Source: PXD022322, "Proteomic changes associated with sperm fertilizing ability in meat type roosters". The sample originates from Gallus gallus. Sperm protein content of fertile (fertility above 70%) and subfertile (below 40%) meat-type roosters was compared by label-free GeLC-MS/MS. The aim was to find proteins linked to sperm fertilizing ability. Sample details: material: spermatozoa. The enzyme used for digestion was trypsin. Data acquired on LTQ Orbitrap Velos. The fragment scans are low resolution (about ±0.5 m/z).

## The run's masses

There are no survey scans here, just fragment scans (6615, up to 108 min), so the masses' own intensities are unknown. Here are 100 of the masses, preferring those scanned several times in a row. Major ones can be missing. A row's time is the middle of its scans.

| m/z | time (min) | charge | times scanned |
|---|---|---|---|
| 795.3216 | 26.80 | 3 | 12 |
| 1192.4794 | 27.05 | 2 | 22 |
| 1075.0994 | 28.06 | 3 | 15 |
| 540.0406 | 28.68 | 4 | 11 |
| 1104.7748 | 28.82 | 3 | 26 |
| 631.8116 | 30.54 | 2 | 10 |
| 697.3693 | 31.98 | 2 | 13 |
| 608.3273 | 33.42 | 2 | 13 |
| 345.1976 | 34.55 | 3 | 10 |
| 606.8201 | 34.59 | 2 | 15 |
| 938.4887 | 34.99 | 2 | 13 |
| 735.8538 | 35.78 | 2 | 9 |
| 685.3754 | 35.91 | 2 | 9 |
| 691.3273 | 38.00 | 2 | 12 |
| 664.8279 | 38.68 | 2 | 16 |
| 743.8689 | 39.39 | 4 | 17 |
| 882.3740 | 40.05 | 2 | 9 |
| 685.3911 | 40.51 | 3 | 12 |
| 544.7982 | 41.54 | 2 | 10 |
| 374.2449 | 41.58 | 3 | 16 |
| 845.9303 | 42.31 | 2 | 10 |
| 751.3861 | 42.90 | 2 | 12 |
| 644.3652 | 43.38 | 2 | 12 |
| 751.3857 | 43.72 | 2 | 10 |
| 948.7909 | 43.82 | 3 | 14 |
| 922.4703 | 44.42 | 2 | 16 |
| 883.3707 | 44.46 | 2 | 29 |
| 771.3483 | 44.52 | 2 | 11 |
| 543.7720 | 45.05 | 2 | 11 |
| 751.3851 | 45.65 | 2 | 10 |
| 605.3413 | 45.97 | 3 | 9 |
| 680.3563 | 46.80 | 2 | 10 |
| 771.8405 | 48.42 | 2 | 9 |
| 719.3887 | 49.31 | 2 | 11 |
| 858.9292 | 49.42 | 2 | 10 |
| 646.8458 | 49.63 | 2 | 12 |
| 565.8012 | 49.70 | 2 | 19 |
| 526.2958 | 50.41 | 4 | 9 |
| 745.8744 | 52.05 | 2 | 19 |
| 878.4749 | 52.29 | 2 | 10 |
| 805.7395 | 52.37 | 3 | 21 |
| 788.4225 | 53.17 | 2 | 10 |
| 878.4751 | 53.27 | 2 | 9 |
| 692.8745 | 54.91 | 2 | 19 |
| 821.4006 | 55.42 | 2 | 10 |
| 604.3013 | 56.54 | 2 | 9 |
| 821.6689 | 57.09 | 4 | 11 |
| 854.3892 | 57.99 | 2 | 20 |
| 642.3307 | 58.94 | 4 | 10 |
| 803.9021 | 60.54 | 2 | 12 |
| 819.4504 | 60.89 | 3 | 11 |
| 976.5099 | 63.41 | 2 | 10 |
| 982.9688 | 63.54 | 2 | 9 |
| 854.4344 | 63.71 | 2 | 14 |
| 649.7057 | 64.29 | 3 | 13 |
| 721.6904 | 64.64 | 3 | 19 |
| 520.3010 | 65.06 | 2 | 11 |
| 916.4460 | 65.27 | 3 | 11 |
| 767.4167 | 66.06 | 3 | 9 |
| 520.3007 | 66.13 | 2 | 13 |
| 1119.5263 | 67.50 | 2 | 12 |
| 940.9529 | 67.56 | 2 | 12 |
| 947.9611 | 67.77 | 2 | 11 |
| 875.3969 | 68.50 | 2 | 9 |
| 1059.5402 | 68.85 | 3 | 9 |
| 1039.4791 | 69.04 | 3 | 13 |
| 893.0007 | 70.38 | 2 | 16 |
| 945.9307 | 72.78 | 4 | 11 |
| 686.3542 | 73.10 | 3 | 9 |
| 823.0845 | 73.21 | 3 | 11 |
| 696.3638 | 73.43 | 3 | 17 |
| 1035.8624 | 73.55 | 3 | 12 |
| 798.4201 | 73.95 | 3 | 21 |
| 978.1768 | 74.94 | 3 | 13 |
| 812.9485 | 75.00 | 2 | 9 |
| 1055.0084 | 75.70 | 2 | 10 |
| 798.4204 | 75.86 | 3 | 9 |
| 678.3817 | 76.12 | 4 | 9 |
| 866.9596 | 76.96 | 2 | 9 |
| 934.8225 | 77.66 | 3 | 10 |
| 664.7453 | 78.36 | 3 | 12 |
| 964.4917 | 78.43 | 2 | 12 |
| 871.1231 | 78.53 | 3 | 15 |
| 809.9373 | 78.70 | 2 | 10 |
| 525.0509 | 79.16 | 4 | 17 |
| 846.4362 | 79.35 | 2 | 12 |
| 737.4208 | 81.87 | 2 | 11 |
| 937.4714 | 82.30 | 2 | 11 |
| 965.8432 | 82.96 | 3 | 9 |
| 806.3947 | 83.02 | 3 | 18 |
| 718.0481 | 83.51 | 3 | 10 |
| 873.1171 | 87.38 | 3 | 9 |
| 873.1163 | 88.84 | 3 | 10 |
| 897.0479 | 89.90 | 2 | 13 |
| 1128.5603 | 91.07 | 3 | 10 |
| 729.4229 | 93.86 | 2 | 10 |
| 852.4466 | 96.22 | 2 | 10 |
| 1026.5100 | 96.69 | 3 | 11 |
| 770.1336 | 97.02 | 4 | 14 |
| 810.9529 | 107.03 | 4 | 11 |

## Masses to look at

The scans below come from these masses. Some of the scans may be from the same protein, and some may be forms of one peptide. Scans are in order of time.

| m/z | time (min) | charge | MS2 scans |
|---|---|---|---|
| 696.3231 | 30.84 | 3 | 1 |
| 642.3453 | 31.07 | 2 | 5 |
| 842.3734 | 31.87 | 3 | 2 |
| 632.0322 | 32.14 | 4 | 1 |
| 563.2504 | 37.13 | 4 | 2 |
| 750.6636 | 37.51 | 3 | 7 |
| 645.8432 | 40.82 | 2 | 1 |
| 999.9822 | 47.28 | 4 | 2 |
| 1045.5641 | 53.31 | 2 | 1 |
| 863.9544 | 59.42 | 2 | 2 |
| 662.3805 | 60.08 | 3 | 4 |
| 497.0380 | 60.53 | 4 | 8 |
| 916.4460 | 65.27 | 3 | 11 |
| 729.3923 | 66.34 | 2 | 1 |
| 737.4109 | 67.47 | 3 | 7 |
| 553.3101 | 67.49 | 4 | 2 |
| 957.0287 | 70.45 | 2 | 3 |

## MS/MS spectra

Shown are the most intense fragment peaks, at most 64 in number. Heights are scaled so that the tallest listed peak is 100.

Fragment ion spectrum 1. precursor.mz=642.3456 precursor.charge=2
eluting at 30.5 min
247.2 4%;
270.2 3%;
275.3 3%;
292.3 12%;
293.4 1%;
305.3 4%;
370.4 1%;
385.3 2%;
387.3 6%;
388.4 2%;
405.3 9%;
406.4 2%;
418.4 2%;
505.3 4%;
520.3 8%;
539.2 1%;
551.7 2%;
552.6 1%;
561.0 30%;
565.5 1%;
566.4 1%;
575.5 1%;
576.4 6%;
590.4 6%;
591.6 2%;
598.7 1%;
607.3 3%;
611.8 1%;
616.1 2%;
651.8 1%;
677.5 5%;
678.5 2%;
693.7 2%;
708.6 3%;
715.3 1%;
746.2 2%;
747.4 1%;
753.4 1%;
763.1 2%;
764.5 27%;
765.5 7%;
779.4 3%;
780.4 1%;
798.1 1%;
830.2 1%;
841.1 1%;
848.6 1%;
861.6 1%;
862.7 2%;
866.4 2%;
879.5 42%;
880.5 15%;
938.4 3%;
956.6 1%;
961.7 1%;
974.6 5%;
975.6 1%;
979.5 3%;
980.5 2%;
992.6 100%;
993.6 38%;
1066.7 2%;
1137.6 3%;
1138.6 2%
Hits: {"YKLDSTASISAK": "confident"}
Source protein: Non-selective voltage-gated ion channel VDAC2 (VDAC2, A0A8V0ZV58)
Assigned peaks: y3 at 305.3 | y5 at 505.3 | y6 at 576.4 | y7 at 677.5 | y8 at 764.5 | y9 at 879.5 | y10 at 992.6 | y11²⁺ at 561.0 | b2 at 292.3 | b3 at 405.3 | b4 at 520.3 | b5 at 607.3 | b6 at 708.6 | b7 at 779.4 | b8 at 866.4 | b9 at 979.5 | b11 at 1137.6 | y10-H2O at 974.6 | b2-NH3 at 275.3 | b3-H2O at 387.3 | b5-NH3 at 590.4 | b3+i at 406.4 | y7+i at 678.5 | y8+i at 765.5 | b7+i at 780.4 | y9+i at 880.5 | b9+i at 980.5 | y10+i at 993.6 | b11+i at 1138.6

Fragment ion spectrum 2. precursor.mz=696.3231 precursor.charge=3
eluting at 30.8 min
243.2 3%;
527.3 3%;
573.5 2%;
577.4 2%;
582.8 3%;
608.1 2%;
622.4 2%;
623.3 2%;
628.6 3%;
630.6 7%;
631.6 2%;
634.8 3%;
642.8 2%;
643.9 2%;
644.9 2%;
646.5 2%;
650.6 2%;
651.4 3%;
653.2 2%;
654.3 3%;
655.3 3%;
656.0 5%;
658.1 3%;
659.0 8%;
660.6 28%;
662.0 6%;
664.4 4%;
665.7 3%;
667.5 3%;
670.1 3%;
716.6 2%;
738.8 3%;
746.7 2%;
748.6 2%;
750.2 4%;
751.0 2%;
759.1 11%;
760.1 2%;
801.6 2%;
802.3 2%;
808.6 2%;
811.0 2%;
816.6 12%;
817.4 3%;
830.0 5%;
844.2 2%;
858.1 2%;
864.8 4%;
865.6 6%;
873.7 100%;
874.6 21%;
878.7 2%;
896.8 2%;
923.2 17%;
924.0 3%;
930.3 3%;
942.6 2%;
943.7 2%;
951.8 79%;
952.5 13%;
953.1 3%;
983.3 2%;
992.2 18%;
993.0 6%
Hits: {"NAGVNDQENWNEGKENIR": "confident"}
Source protein: Cytosol aminopeptidase (LAP3, A0A8V0YG48)
Assigned peaks: y9²⁺ at 573.5 | y10²⁺ at 630.6 | y12²⁺ at 759.1 | y13²⁺ at 816.6 | y14²⁺ at 873.7 | y15²⁺ at 923.2 | y16²⁺ at 951.8 | b3 at 243.2

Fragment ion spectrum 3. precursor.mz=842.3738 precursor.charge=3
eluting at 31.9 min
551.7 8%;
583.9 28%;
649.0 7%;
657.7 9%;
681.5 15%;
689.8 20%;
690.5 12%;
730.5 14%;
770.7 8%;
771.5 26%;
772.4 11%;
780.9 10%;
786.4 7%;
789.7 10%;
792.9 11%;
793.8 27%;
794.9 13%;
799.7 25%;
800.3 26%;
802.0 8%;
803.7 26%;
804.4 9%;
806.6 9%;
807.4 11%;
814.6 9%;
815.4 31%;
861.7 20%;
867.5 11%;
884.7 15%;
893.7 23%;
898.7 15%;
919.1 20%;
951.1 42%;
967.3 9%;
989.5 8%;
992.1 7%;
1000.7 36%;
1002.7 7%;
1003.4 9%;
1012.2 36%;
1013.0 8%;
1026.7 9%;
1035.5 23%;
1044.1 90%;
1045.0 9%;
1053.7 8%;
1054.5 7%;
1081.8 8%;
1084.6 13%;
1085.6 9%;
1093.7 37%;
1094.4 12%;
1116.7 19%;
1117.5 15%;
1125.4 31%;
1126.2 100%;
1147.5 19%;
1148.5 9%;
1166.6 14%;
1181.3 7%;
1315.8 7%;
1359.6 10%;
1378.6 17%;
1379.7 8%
Hits: {"M[Oxidation]KYSVDDEYPDLSVHNNHM[Oxidation]AK": "confident"}
Source protein: Creatine kinase B-type (CKB, P05122)
Assigned peaks: y7 at 867.5 | y9 at 1053.7 | y10 at 1166.6 | y10²⁺ at 583.9 | y12 at 1378.6 | y12²⁺ at 689.8 | y15²⁺ at 893.7 | y16²⁺ at 951.1 | y17²⁺ at 1000.7 | y18²⁺ at 1044.1 | y19²⁺ at 1125.4 | b9 at 1147.5 | b11 at 1359.6 | b15²⁺ at 898.7 | b17²⁺ at 1012.2 | b8-NH3 at 967.3 | b17-H2O²⁺ at 1003.4 | y13²⁺ or b13-H2O²⁺ at 771.5 | b9+i at 1148.5 | y12+i at 1379.7

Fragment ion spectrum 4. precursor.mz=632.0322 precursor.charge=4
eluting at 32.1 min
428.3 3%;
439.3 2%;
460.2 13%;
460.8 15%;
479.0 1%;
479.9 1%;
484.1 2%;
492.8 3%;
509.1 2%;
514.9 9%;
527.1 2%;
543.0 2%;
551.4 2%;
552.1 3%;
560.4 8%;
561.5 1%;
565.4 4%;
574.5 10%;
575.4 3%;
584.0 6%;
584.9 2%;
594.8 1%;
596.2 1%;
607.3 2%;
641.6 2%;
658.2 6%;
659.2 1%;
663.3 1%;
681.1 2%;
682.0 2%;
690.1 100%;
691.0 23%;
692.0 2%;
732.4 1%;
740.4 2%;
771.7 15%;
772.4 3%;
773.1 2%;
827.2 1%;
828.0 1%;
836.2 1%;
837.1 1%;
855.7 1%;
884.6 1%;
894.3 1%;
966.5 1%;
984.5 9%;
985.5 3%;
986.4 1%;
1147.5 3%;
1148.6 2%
Same neutral mass as scan 3, in a different charge state and at about the same time. Recurring here: that scan's b9, y10²⁺ and y12²⁺.
Hits: {"M[Oxidation]KYSVDDEYPDLSVHNNHM[Oxidation]AK": "fairly confident"}
Source protein: Creatine kinase B-type (CKB, P05122)
Assigned peaks: y10²⁺ at 584.0 | y11²⁺ at 641.6 | y12²⁺ at 690.1 | y12³⁺ at 460.2 | y13³⁺ at 514.9 | b3 at 439.3 | b8 at 984.5 | b8²⁺ at 492.8 | b9 at 1147.5 | b9²⁺ at 574.5 | b5-H2O at 607.3 | y13²⁺ or b13-H2O²⁺ at 771.7 | b8+i at 985.5 | b9+i at 1148.6

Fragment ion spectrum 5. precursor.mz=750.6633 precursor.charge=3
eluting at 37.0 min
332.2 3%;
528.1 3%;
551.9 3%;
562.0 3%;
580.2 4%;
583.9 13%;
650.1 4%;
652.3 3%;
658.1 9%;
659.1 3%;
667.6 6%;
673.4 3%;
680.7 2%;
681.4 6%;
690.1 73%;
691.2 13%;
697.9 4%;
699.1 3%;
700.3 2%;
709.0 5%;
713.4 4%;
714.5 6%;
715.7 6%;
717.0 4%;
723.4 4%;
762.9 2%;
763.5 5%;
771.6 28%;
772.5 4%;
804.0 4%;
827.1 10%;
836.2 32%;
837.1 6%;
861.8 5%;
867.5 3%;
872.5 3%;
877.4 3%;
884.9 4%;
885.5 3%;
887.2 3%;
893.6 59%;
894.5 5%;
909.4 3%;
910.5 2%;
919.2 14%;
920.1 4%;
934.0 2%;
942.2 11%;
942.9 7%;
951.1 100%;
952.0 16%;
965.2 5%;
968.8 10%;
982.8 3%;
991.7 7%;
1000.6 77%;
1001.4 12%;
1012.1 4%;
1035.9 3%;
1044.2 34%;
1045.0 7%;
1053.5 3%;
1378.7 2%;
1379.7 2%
Relative to scan 3, this peptide measures about 275.13 Da lighter. The peaks in common include that scan's y9, y10²⁺, y12, y12²⁺, y15²⁺, y16²⁺, y17²⁺ and y18²⁺. Moved by the same mass: that scan's b9 to 872.5 (b7 here).
Hits: {"YSVDDEYPDLSVHNNHM[Oxidation]AK": "confident"}
Source protein: Creatine kinase B-type (CKB, P05122)
Assigned peaks: y7 at 867.5 | y9 at 1053.5 | y10²⁺ at 583.9 | y12 at 1378.7 | y12²⁺ at 690.1 | y13²⁺ at 771.6 | y14²⁺ at 836.2 | y15²⁺ at 893.6 | y16²⁺ at 951.1 | y17²⁺ at 1000.6 | y18²⁺ at 1044.2 | b5 at 580.2 | b7 at 872.5 | y14-H2O²⁺ at 827.1 | y16-H2O²⁺ at 942.2 | b3-H2O at 332.2 | y12+i at 1379.7

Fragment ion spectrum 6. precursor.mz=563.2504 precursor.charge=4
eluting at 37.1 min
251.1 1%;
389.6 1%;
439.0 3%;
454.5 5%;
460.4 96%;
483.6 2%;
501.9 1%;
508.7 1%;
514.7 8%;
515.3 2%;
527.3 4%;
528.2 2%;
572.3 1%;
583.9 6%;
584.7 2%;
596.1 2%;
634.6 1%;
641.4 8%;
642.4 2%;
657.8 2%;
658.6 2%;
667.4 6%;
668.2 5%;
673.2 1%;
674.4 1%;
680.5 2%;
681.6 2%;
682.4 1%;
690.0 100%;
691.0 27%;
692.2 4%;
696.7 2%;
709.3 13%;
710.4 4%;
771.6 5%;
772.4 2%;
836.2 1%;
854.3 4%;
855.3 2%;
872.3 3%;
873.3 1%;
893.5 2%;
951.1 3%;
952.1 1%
The same neutral mass as scan 5, at another charge and at about the same time. Recurring here: scan 5's b7, y10²⁺, y12²⁺, y13²⁺, y15²⁺ and y16²⁺.
Hits: {"YSVDDEYPDLSVHNNHM[Oxidation]AK": "confident"}
Source protein: Creatine kinase B-type (CKB, P05122)
Assigned peaks: y9²⁺ at 527.3 | y10²⁺ at 583.9 | y11²⁺ at 641.4 | y12²⁺ at 690.0 | y12³⁺ at 460.4 | y13²⁺ at 771.6 | y13³⁺ at 514.7 | y15²⁺ at 893.5 | y16²⁺ at 951.1 | y17³⁺ at 667.4 | b6 at 709.3 | b7 at 872.3 | b7-H2O at 854.3 | b6+i at 710.4 | b7-H2O+i at 855.3 | b7+i at 873.3

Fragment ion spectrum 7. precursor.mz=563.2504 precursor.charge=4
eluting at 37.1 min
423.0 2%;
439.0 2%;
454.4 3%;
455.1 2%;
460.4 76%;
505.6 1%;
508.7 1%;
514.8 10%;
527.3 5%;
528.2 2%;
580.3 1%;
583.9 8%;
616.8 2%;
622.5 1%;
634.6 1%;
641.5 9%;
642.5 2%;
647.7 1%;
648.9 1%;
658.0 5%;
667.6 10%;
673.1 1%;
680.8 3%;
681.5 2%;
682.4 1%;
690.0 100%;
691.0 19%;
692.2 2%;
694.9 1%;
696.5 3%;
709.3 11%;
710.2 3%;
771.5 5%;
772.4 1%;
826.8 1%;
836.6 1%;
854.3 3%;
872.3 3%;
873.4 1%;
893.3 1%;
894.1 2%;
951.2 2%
Same precursor as scan 6 and at about the same time. The peaks in common include that scan's y9²⁺, y10²⁺, y11²⁺, y12²⁺, y12³⁺, y13²⁺, y13³⁺ and y17³⁺.
Hits: {"YSVDDEYPDLSVHNNHM[Oxidation]AK": "confident"}
Source protein: Creatine kinase B-type (CKB, P05122)
Assigned peaks: y9²⁺ at 527.3 | y10²⁺ at 583.9 | y11²⁺ at 641.5 | y12²⁺ at 690.0 | y12³⁺ at 460.4 | y13²⁺ at 771.5 | y13³⁺ at 514.8 | y17³⁺ at 667.6 | b6 at 709.3 | b7 at 872.3 | b7-H2O at 854.3 | b6+i at 710.2 | b7+i at 873.4

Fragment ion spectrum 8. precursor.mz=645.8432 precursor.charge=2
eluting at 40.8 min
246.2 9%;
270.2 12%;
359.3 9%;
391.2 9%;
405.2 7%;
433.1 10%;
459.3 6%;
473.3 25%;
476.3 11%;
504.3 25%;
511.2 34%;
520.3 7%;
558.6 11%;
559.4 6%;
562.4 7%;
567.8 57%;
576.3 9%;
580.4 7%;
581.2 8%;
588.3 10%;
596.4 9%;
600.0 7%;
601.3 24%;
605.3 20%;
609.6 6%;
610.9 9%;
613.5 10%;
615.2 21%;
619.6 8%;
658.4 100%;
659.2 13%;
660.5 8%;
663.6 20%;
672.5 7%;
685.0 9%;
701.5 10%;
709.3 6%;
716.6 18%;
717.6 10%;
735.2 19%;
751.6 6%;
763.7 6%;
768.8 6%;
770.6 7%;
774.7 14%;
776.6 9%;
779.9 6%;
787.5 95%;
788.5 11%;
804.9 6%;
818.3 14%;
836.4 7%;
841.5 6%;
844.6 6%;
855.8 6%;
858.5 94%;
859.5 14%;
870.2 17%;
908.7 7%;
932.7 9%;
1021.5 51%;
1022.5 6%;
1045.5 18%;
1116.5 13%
Hits: {"GVIYAEGQNLAR": "confident"}
Source protein: Cytosol aminopeptidase (LAP3, A0A8V0YG48)
Assigned peaks: y2 at 246.2 | y3 at 359.3 | y4 at 473.3 | y5 at 601.3 | y6 at 658.4 | y7 at 787.5 | y8 at 858.5 | y9 at 1021.5 | y9²⁺ at 511.2 | y10²⁺ at 567.8 | b3 at 270.2 | b4 at 433.1 | b5 at 504.3 | b8 at 818.3 | b10 at 1045.5 | b11 at 1116.5 | a4 at 405.2 | a5 at 476.3 | y6+i at 659.2 | y7+i at 788.5 | y8+i at 859.5 | y9+i at 1022.5

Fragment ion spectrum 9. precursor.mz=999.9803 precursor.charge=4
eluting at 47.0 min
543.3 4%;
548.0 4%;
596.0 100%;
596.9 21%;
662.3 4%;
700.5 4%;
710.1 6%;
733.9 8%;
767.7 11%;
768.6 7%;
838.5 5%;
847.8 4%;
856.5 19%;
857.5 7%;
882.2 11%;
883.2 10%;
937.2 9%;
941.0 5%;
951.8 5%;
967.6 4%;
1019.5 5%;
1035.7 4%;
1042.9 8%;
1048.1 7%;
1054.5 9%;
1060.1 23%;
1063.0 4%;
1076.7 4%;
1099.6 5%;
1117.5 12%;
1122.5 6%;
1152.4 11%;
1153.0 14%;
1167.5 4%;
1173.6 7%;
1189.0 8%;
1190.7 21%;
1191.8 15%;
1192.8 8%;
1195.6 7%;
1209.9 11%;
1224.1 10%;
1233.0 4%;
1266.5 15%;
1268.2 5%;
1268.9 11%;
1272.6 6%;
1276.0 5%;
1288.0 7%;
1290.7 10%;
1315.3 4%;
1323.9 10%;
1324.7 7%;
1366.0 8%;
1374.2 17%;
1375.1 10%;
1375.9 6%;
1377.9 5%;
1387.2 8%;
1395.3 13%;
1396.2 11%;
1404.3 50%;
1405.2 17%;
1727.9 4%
Hits: {"HGGYKPTDEHKTDLNADNLQGGDDLDPNYVLSSRVR": "fairly confident"}
Source protein: Creatine kinase B-type (CKB, P05122)
Assigned peaks: y10 at 1190.7 | y10²⁺ at 596.0 | y12²⁺ at 710.1 | y13²⁺ at 767.7 | y16²⁺ at 882.2 | y20²⁺ at 1117.5 | y21²⁺ at 1153.0 | y22²⁺ at 1209.9 | y23²⁺ at 1266.5 | y24²⁺ at 1323.9 | y25²⁺ at 1374.2 | y31²⁺ at 1727.9 | b5 at 543.3 | b8 at 856.5 | b10 at 1122.5 | b13²⁺ at 733.9 | b19²⁺ at 1054.5 | b26²⁺ at 1404.3 | y6-NH3 at 700.5 | y10-NH3 at 1173.6 | b9-H2O at 967.6 | b26-H2O²⁺ at 1395.3 | b8+i at 857.5 | y10+i at 1191.8

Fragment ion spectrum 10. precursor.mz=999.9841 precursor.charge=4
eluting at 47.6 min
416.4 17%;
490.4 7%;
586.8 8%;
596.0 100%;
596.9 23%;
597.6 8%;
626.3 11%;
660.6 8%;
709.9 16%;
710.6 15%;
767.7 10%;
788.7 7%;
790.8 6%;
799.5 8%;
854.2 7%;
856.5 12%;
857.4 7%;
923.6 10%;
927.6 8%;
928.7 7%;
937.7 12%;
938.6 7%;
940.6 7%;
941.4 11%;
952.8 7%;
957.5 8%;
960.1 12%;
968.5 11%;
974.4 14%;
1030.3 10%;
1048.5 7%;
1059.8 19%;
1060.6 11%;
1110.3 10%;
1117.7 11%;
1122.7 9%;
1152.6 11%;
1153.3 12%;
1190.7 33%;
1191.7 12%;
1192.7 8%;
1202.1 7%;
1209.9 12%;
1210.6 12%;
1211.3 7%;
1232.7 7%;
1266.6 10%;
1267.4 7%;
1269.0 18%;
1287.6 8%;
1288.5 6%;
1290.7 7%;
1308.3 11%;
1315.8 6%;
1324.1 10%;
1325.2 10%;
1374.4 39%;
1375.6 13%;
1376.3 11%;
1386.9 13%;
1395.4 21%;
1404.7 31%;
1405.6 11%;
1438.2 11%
Same precursor as scan 9. Shared peaks include scan 9's y10²⁺, y12²⁺, y13²⁺, y21²⁺, y22²⁺, y23²⁺, y24²⁺ and y25²⁺.
Hits: {"HGGYKPTDEHKTDLNADNLQGGDDLDPNYVLSSRVR": "fairly confident"}
Source protein: Creatine kinase B-type (CKB, P05122)
Assigned peaks: y8²⁺ at 490.4 | y10 at 1190.7 | y10²⁺ at 596.0 | y12²⁺ at 709.9 | y13²⁺ at 767.7 | y19²⁺ at 1059.8 | y21²⁺ at 1152.6 | y22²⁺ at 1209.9 | y23²⁺ at 1266.6 | y24²⁺ at 1324.1 | y25²⁺ at 1374.4 | y26²⁺ at 1438.2 | b8 at 856.5 | b10 at 1122.7 | b17²⁺ at 940.6 | y7-NH3 at 799.5 | b26-H2O²⁺ at 1395.4 | a9 at 957.5 | b8+i at 857.4 | y10+i at 1191.7

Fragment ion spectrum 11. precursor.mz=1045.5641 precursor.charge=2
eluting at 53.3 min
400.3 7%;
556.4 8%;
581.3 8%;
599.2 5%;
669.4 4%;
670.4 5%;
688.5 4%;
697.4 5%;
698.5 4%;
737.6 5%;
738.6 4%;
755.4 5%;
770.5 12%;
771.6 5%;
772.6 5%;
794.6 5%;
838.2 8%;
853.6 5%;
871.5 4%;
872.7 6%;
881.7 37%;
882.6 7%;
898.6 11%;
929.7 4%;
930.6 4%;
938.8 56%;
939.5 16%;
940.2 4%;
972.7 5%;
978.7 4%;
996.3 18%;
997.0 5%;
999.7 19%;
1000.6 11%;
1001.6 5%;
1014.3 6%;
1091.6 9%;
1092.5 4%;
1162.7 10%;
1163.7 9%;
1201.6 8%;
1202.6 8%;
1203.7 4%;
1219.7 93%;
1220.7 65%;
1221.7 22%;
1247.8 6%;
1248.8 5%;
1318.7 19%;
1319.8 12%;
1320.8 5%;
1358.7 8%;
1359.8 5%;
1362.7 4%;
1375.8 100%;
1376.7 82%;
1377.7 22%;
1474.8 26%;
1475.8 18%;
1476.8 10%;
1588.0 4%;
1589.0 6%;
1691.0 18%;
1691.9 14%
Hits: {"VNN[Deamidated]SSLVGVGYTQTLRPGVK": "leaning", "VN[Deamidated]NSSLVGVGYTQTLRPGVK": "doubtful"}
Positional isomers that this scan does not fully resolve.
Source protein: Non-selective voltage-gated ion channel VDAC2 (VDAC2, A0A8V0ZV58)
Assigned peaks, taking the likeliest candidate: y4 at 400.3 | y5 at 556.4 | y6 at 669.4 | y7 at 770.5 | y8 at 898.6 | y9 at 999.7 | y10 at 1162.7 | y11 at 1219.7 | y12 at 1318.7 | y13 at 1375.8 | y13²⁺ at 688.5 | y14 at 1474.8 | y15 at 1588.0 | y15²⁺ at 794.6 | y16²⁺ at 838.2 | y17²⁺ at 881.7 | y18²⁺ at 938.8 | y19²⁺ at 996.3 | b9 at 871.5 | b11 at 1091.6 | b16 at 1691.0 | y11-H2O at 1201.6 | y13-NH3 at 1358.7 | b6-NH3 at 599.2 | b7-H2O at 697.4 | b8-NH3 at 755.4 | b9-H2O at 853.6 | y7+i at 771.6 | y9+i at 1000.6 | b11+i at 1092.5 | y10+i at 1163.7 | y11+i at 1220.7 | y12+i at 1319.8 | y13-NH3+i at 1359.8 | y13+i at 1376.7 | y14+i at 1475.8 | b16+i at 1691.9

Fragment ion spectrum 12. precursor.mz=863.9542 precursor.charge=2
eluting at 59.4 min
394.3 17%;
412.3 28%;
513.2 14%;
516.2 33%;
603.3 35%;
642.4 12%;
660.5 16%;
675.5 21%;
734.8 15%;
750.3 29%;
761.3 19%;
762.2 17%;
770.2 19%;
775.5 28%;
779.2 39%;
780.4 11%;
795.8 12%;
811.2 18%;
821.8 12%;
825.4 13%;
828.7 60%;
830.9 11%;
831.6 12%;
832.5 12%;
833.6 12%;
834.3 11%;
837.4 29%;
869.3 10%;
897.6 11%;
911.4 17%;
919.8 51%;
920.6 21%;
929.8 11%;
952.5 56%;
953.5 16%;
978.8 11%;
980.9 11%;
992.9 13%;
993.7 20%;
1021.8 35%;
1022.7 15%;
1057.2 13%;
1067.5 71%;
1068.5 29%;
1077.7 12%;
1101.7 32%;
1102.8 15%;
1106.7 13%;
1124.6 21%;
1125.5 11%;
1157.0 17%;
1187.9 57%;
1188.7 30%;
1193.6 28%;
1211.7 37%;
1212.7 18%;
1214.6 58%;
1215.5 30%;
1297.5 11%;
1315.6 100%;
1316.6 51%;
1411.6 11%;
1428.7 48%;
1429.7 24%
Hits: {"GLKLTFDTTFSPNTGK": "confident"}
Source protein: Non-selective voltage-gated ion channel VDAC2 (VDAC2, A0A8V0ZV58)
Assigned peaks: y5 at 516.2 | y6 at 603.3 | y7 at 750.3 | y9 at 952.5 | y10 at 1067.5 | y11 at 1214.6 | y12 at 1315.6 | y13 at 1428.7 | y14²⁺ at 779.2 | b4 at 412.3 | b6 at 660.5 | b7 at 775.5 | b10 at 1124.6 | b11 at 1211.7 | y13-NH3 at 1411.6 | b4-H2O at 394.3 | b6-H2O at 642.4 | b11-H2O at 1193.6 | y9+i at 953.5 | y10+i at 1068.5 | b10+i at 1125.5 | b11+i at 1212.7 | y11+i at 1215.5 | y12+i at 1316.6 | y13+i at 1429.7

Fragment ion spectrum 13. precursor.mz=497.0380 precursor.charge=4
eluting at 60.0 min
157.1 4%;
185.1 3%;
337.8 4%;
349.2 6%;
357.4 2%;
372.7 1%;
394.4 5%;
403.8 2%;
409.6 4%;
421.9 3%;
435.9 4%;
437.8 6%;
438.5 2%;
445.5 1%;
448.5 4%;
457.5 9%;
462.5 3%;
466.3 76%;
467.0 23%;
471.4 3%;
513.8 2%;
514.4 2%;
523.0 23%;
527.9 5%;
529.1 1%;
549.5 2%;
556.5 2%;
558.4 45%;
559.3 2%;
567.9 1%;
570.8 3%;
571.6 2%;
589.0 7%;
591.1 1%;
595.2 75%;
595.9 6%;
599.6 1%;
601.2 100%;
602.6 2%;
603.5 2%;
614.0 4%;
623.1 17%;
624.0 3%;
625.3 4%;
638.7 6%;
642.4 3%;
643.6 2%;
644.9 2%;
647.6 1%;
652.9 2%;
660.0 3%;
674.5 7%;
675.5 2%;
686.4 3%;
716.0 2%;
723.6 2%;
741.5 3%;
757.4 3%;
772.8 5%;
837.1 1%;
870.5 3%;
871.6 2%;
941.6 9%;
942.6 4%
Hits: {"AIEKLSVEALGSLGGDLKGK": "confident"}
Source protein: Creatine kinase B-type (CKB, P05122)
Assigned peaks: y7 at 674.5 | y7²⁺ at 337.8 | y8²⁺ at 394.4 | y9²⁺ at 437.8 | y10²⁺ at 466.3 | y11²⁺ at 523.0 | y12²⁺ at 558.4 | y13²⁺ at 623.1 | y18³⁺ at 601.2 | b2 at 185.1 | b6 at 642.4 | b7 at 741.5 | b8 at 870.5 | b8²⁺ at 435.9 | b9 at 941.6 | b10²⁺ at 527.9 | y10-H2O²⁺ at 457.5 | b6-NH3 at 625.3 | a2 at 157.1 | b18³⁺ or y18-H2O³⁺ at 595.2 | y7+i at 675.5 | b8+i at 871.6 | b9+i at 942.6

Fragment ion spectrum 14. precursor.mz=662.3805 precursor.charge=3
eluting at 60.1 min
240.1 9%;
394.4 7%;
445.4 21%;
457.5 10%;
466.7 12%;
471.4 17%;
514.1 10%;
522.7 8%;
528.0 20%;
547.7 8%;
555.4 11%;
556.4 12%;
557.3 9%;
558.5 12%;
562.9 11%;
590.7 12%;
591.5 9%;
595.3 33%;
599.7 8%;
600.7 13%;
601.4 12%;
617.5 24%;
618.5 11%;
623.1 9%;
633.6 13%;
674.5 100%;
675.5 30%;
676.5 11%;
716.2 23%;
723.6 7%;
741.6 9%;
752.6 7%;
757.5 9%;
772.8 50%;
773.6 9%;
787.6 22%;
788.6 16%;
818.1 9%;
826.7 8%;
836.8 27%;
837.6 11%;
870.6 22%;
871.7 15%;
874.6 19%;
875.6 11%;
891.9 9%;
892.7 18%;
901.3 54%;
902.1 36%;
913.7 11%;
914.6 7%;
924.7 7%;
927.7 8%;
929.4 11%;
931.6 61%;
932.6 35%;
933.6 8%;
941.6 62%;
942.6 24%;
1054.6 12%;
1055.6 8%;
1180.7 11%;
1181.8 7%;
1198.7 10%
The same neutral mass as scan 13, in a different charge state and at about the same time. Recurring here: scan 13's b9, b10²⁺, y7, y8²⁺, y10²⁺, y12²⁺, y13²⁺ and y18³⁺.
Hits: {"AIEKLSVEALGSLGGDLKGK": "confident"}
Source protein: Creatine kinase B-type (CKB, P05122)
Assigned peaks: y4 at 445.4 | y6 at 617.5 | y7 at 674.5 | y8 at 787.6 | y8²⁺ at 394.4 | y9 at 874.6 | y10 at 931.6 | y10²⁺ at 466.7 | y12²⁺ at 558.5 | y13²⁺ at 623.1 | y15²⁺ at 716.2 | y16²⁺ at 772.8 | y17²⁺ at 836.8 | y18²⁺ at 901.3 | y18³⁺ at 601.4 | b5 at 555.4 | b7 at 741.6 | b8 at 870.6 | b9 at 941.6 | b9²⁺ at 471.4 | b10 at 1054.6 | b10²⁺ at 528.0 | b11²⁺ at 556.4 | b12 at 1198.7 | y10-H2O²⁺ at 457.5 | y11-H2O²⁺ at 514.1 | b7-H2O at 723.6 | b9-NH3 at 924.7 | y6+i at 618.5 | y7+i at 675.5 | b8+i at 871.7 | y9+i at 875.6 | y10+i at 932.6 | b9+i at 942.6 | b10+i at 1055.6

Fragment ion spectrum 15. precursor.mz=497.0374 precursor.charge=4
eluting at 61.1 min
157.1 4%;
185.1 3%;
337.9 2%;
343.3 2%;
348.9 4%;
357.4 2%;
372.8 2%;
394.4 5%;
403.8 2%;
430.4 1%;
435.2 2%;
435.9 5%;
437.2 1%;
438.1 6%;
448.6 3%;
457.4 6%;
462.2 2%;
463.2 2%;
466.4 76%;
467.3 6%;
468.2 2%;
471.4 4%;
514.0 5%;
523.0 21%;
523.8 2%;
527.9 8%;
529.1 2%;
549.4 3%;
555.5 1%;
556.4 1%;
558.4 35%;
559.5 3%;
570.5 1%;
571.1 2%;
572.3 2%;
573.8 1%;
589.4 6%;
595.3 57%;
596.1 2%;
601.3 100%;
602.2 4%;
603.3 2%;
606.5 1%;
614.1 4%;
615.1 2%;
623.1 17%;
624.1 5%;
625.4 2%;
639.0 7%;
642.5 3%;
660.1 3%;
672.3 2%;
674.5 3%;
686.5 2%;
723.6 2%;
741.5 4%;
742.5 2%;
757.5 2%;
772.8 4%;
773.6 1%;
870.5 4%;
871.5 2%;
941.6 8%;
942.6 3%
Same neutral mass as scan 14, at another charge. The peaks in common include scan 14's b7, b8, b9, b10²⁺, y7, y10²⁺, y13²⁺ and y18³⁺.
Hits: {"AIEKLSVEALGSLGGDLKGK": "confident"}
Source protein: Creatine kinase B-type (CKB, P05122)
Assigned peaks: y7 at 674.5 | y10²⁺ at 466.4 | y11²⁺ at 523.0 | y13²⁺ at 623.1 | y18³⁺ at 601.3 | b2 at 185.1 | b6 at 642.5 | b7 at 741.5 | b8 at 870.5 | b8²⁺ at 435.9 | b9 at 941.6 | b10²⁺ at 527.9 | a2 at 157.1 | y12²⁺ or y17³⁺ at 558.4 | b7+i at 742.5 | b8+i at 871.5 | b9+i at 942.6

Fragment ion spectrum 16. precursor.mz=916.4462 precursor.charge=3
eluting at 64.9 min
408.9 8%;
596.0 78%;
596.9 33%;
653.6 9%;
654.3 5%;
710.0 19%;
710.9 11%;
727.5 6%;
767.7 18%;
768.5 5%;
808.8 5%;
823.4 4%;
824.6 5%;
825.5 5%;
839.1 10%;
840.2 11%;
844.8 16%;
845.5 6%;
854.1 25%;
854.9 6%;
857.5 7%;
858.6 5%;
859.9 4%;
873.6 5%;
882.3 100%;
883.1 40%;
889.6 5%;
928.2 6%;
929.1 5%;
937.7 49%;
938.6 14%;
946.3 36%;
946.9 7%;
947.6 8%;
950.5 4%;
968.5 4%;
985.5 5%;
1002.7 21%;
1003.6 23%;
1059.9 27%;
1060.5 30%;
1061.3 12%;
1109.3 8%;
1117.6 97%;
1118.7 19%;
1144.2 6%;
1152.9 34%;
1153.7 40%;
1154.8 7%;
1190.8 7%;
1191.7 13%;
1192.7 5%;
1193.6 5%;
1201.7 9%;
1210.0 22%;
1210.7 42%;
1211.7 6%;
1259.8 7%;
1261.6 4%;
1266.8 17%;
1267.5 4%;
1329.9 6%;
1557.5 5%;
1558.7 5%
Relative to scan 9, this peptide measures about 1249.58 Da lighter. Shared peaks include scan 9's y10, y10²⁺, y12²⁺, y13²⁺, y16²⁺, y21²⁺ and y22²⁺.
Hits: {"TDLNADNLQGGDDLDPNYVLSSRVR": "confident"}
Source protein: Creatine kinase B-type (CKB, P05122)
Assigned peaks: y7²⁺ at 408.9 | y10 at 1190.8 | y10²⁺ at 596.0 | y11²⁺ at 653.6 | y12²⁺ at 710.0 | y13²⁺ at 767.7 | y16²⁺ at 882.3 | y17²⁺ at 946.3 | y18²⁺ at 1002.7 | y19²⁺ at 1059.9 | y21²⁺ at 1152.9 | y22²⁺ at 1210.0 | b8 at 857.5 | b9 at 985.5 | b15 at 1557.5 | b9-NH3 at 968.5 | b8+i at 858.6 | b15+i at 1558.7

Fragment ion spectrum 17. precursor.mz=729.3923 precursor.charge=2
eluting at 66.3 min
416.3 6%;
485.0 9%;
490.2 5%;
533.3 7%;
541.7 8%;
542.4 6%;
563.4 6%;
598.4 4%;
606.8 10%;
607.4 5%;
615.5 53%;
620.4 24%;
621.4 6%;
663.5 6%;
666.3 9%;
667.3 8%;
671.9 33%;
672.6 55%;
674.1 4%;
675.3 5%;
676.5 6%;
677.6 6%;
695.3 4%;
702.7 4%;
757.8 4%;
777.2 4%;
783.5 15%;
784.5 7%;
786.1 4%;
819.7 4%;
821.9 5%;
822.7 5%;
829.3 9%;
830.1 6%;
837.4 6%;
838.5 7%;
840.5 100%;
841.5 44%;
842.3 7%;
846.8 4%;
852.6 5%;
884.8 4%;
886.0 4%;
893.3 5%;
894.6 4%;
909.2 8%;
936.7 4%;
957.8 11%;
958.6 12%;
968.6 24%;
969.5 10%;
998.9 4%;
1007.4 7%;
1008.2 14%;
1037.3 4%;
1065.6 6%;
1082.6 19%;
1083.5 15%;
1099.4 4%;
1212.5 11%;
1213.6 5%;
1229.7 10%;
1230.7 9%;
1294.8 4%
Hits: {"DIFNKGYGFGLVK": "confident"}
Source protein: Non-selective voltage-gated ion channel VDAC2 (VDAC2, A0A8V0ZV58)
Assigned peaks: y4 at 416.3 | y5 at 563.4 | y6 at 620.4 | y7 at 783.5 | y8 at 840.5 | y9 at 968.6 | y9²⁺ at 485.0 | y10 at 1082.6 | y11 at 1229.7 | y11²⁺ at 615.5 | y12²⁺ at 671.9 | b4 at 490.2 | b6 at 675.3 | b7 at 838.5 | b10 at 1099.4 | b11 at 1212.5 | y10-NH3 at 1065.6 | y6+i at 621.4 | y7+i at 784.5 | y8+i at 841.5 | y9+i at 969.5 | y10+i at 1083.5 | b11+i at 1213.6 | y11+i at 1230.7

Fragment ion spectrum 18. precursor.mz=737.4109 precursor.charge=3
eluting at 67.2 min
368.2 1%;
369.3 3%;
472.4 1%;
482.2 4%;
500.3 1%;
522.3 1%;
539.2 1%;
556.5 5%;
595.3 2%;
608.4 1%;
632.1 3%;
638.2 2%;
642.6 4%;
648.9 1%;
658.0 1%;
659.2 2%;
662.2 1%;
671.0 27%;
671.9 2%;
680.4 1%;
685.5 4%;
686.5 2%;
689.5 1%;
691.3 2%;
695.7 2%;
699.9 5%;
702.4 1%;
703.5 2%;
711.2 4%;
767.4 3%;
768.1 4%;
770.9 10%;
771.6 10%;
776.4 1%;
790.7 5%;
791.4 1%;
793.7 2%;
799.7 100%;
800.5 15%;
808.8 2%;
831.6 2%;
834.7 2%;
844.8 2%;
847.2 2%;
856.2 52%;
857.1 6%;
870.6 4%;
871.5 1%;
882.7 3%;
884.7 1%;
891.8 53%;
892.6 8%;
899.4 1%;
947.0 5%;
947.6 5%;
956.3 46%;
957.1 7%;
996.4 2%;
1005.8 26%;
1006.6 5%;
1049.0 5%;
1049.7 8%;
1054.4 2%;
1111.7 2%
Hits: {"LSVEALGSLGGDLKGKYYALR": "confident"}
Source protein: Creatine kinase B-type (CKB, P05122)
Assigned peaks: y5 at 685.5 | y9²⁺ at 556.5 | y14²⁺ at 770.9 | y15²⁺ at 799.7 | y16²⁺ at 856.2 | y17²⁺ at 891.8 | y18²⁺ at 956.3 | y19²⁺ at 1005.8 | b6-H2O at 595.3 | y5+i at 686.5

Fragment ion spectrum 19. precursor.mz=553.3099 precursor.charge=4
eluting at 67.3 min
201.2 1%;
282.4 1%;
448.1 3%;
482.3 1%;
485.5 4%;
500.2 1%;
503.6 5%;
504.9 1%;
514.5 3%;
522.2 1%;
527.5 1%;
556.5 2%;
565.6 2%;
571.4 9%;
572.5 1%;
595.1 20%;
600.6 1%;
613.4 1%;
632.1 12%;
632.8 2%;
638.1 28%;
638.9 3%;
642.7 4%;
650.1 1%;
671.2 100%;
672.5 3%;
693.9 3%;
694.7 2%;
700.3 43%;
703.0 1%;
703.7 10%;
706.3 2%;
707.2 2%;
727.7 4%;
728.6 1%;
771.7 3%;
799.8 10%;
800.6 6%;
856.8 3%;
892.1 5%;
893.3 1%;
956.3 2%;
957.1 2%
Hits: {"LSVEALGSLGGDLKGKYYALR": "confident"}
Source protein: Creatine kinase B-type (CKB, P05122)
Assigned peaks: y11²⁺ at 642.7 | y13²⁺ at 727.7 | y13³⁺ at 485.5 | y14³⁺ at 514.5 | y15²⁺ at 799.8 | y16³⁺ at 571.4 | y18³⁺ at 638.1 | y17³⁺ or b6-H2O at 595.1 | y18-H2O³⁺ or y18-NH3³⁺ at 632.1 | y12²⁺ or b14²⁺ at 671.2

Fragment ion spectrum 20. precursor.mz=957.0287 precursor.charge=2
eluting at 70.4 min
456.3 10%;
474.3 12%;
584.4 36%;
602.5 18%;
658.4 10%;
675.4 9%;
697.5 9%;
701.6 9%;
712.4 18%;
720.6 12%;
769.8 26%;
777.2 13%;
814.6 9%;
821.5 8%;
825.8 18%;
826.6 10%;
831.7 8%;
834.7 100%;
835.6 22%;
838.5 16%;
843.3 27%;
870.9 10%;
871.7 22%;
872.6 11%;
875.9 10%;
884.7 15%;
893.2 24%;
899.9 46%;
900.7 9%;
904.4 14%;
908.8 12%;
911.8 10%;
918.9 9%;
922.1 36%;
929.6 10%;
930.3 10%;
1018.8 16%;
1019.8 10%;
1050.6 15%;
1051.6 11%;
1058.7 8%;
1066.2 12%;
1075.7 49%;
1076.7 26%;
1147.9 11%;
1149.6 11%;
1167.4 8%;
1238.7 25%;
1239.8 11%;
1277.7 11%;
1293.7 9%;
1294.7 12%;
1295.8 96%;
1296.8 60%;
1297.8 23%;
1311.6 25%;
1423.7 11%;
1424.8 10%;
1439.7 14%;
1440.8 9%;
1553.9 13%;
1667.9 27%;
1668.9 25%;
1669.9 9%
Against scan 17, this peptide measures about 455.27 Da heavier. Shared peaks include scan 17's b6 and b7. Shifted by that mass: scan 17's b11 to 1667.9 (b15 here), y4 to 871.7 (y8 here), y5 to 1018.8 (y9 here), y6 to 1075.7 (y10 here), y7 to 1238.7 (y11 here).
Hits: {"DIFNKGYGFGLVKLDVK": "confident"}
Source protein: Non-selective voltage-gated ion channel VDAC2 (VDAC2, A0A8V0ZV58)
Assigned peaks: y4 at 474.3 | y5 at 602.5 | y6 at 701.6 | y7 at 814.6 | y8 at 871.7 | y9 at 1018.8 | y10 at 1075.7 | y11 at 1238.7 | y12 at 1295.8 | y13 at 1423.7 | y15²⁺ at 843.3 | y16²⁺ at 899.9 | b6 at 675.4 | b7 at 838.5 | b12 at 1311.6 | b13 at 1439.7 | b13²⁺ at 720.6 | b15 at 1667.9 | b15²⁺ at 834.7 | y4-H2O at 456.3 | y5-H2O at 584.4 | y10-NH3 at 1058.7 | b6-NH3 at 658.4 | b7-NH3 at 821.5 | b12-H2O at 1293.7 | b12-NH3 at 1294.7 | y8+i at 872.6 | y9+i at 1019.8 | y10+i at 1076.7 | y11+i at 1239.8 | y12+i at 1296.8 | y13+i at 1424.8 | b13+i at 1440.8 | b15+i at 1668.9

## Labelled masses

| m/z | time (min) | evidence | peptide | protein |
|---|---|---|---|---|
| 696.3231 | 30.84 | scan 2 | NAGVNDQENWNEGKENIR | LAP3 |
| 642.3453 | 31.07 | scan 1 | YKLDSTASISAK | VDAC2 |
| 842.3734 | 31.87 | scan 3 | M[Oxidation]KYSVDDEYPDLSVHNNHM[Oxidation]AK | CKB |
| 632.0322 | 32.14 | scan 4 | M[Oxidation]KYSVDDEYPDLSVHNNHM[Oxidation]AK | CKB |
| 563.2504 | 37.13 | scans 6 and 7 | YSVDDEYPDLSVHNNHM[Oxidation]AK | CKB |
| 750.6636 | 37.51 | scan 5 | YSVDDEYPDLSVHNNHM[Oxidation]AK | CKB |
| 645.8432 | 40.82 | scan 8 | GVIYAEGQNLAR | LAP3 |
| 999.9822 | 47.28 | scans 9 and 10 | HGGYKPTDEHKTDLNADNLQGGDDLDPNYVLSSRVR | CKB |
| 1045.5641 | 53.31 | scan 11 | VNN[Deamidated]SSLVGVGYTQTLRPGVK (site uncertain) | VDAC2 |
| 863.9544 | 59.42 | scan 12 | GLKLTFDTTFSPNTGK | VDAC2 |
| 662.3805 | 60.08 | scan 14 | AIEKLSVEALGSLGGDLKGK | CKB |
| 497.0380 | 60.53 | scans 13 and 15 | AIEKLSVEALGSLGGDLKGK | CKB |
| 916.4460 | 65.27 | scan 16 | TDLNADNLQGGDDLDPNYVLSSRVR | CKB |
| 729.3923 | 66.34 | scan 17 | DIFNKGYGFGLVK | VDAC2 |
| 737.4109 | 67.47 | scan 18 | LSVEALGSLGGDLKGKYYALR | CKB |
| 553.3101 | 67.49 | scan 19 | LSVEALGSLGGDLKGKYYALR | CKB |
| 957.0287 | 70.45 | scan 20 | DIFNKGYGFGLVKLDVK | VDAC2 |

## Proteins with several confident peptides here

- Scans 1, 11, 12, 17 and 20: 5 peptides of Non-selective voltage-gated ion channel VDAC2 (VDAC2, A0A8V0ZV58). These scans cover residues 49-65, 127-142 and 258-289 of its 316 residues.
- Scans 2 and 8: 2 peptides of Cytosol aminopeptidase (LAP3, A0A8V0YG48). These scans cover residues 131-148 and 215-226 of its 549 residues.
- Scans 3, 4, 5, 6, 7, 9, 10, 13, 14, 15, 16, 18 and 19: 6 peptides of Creatine kinase B-type (CKB, P05122). These scans cover residues 12-32, 97-132 and 153-177 of its 381 residues.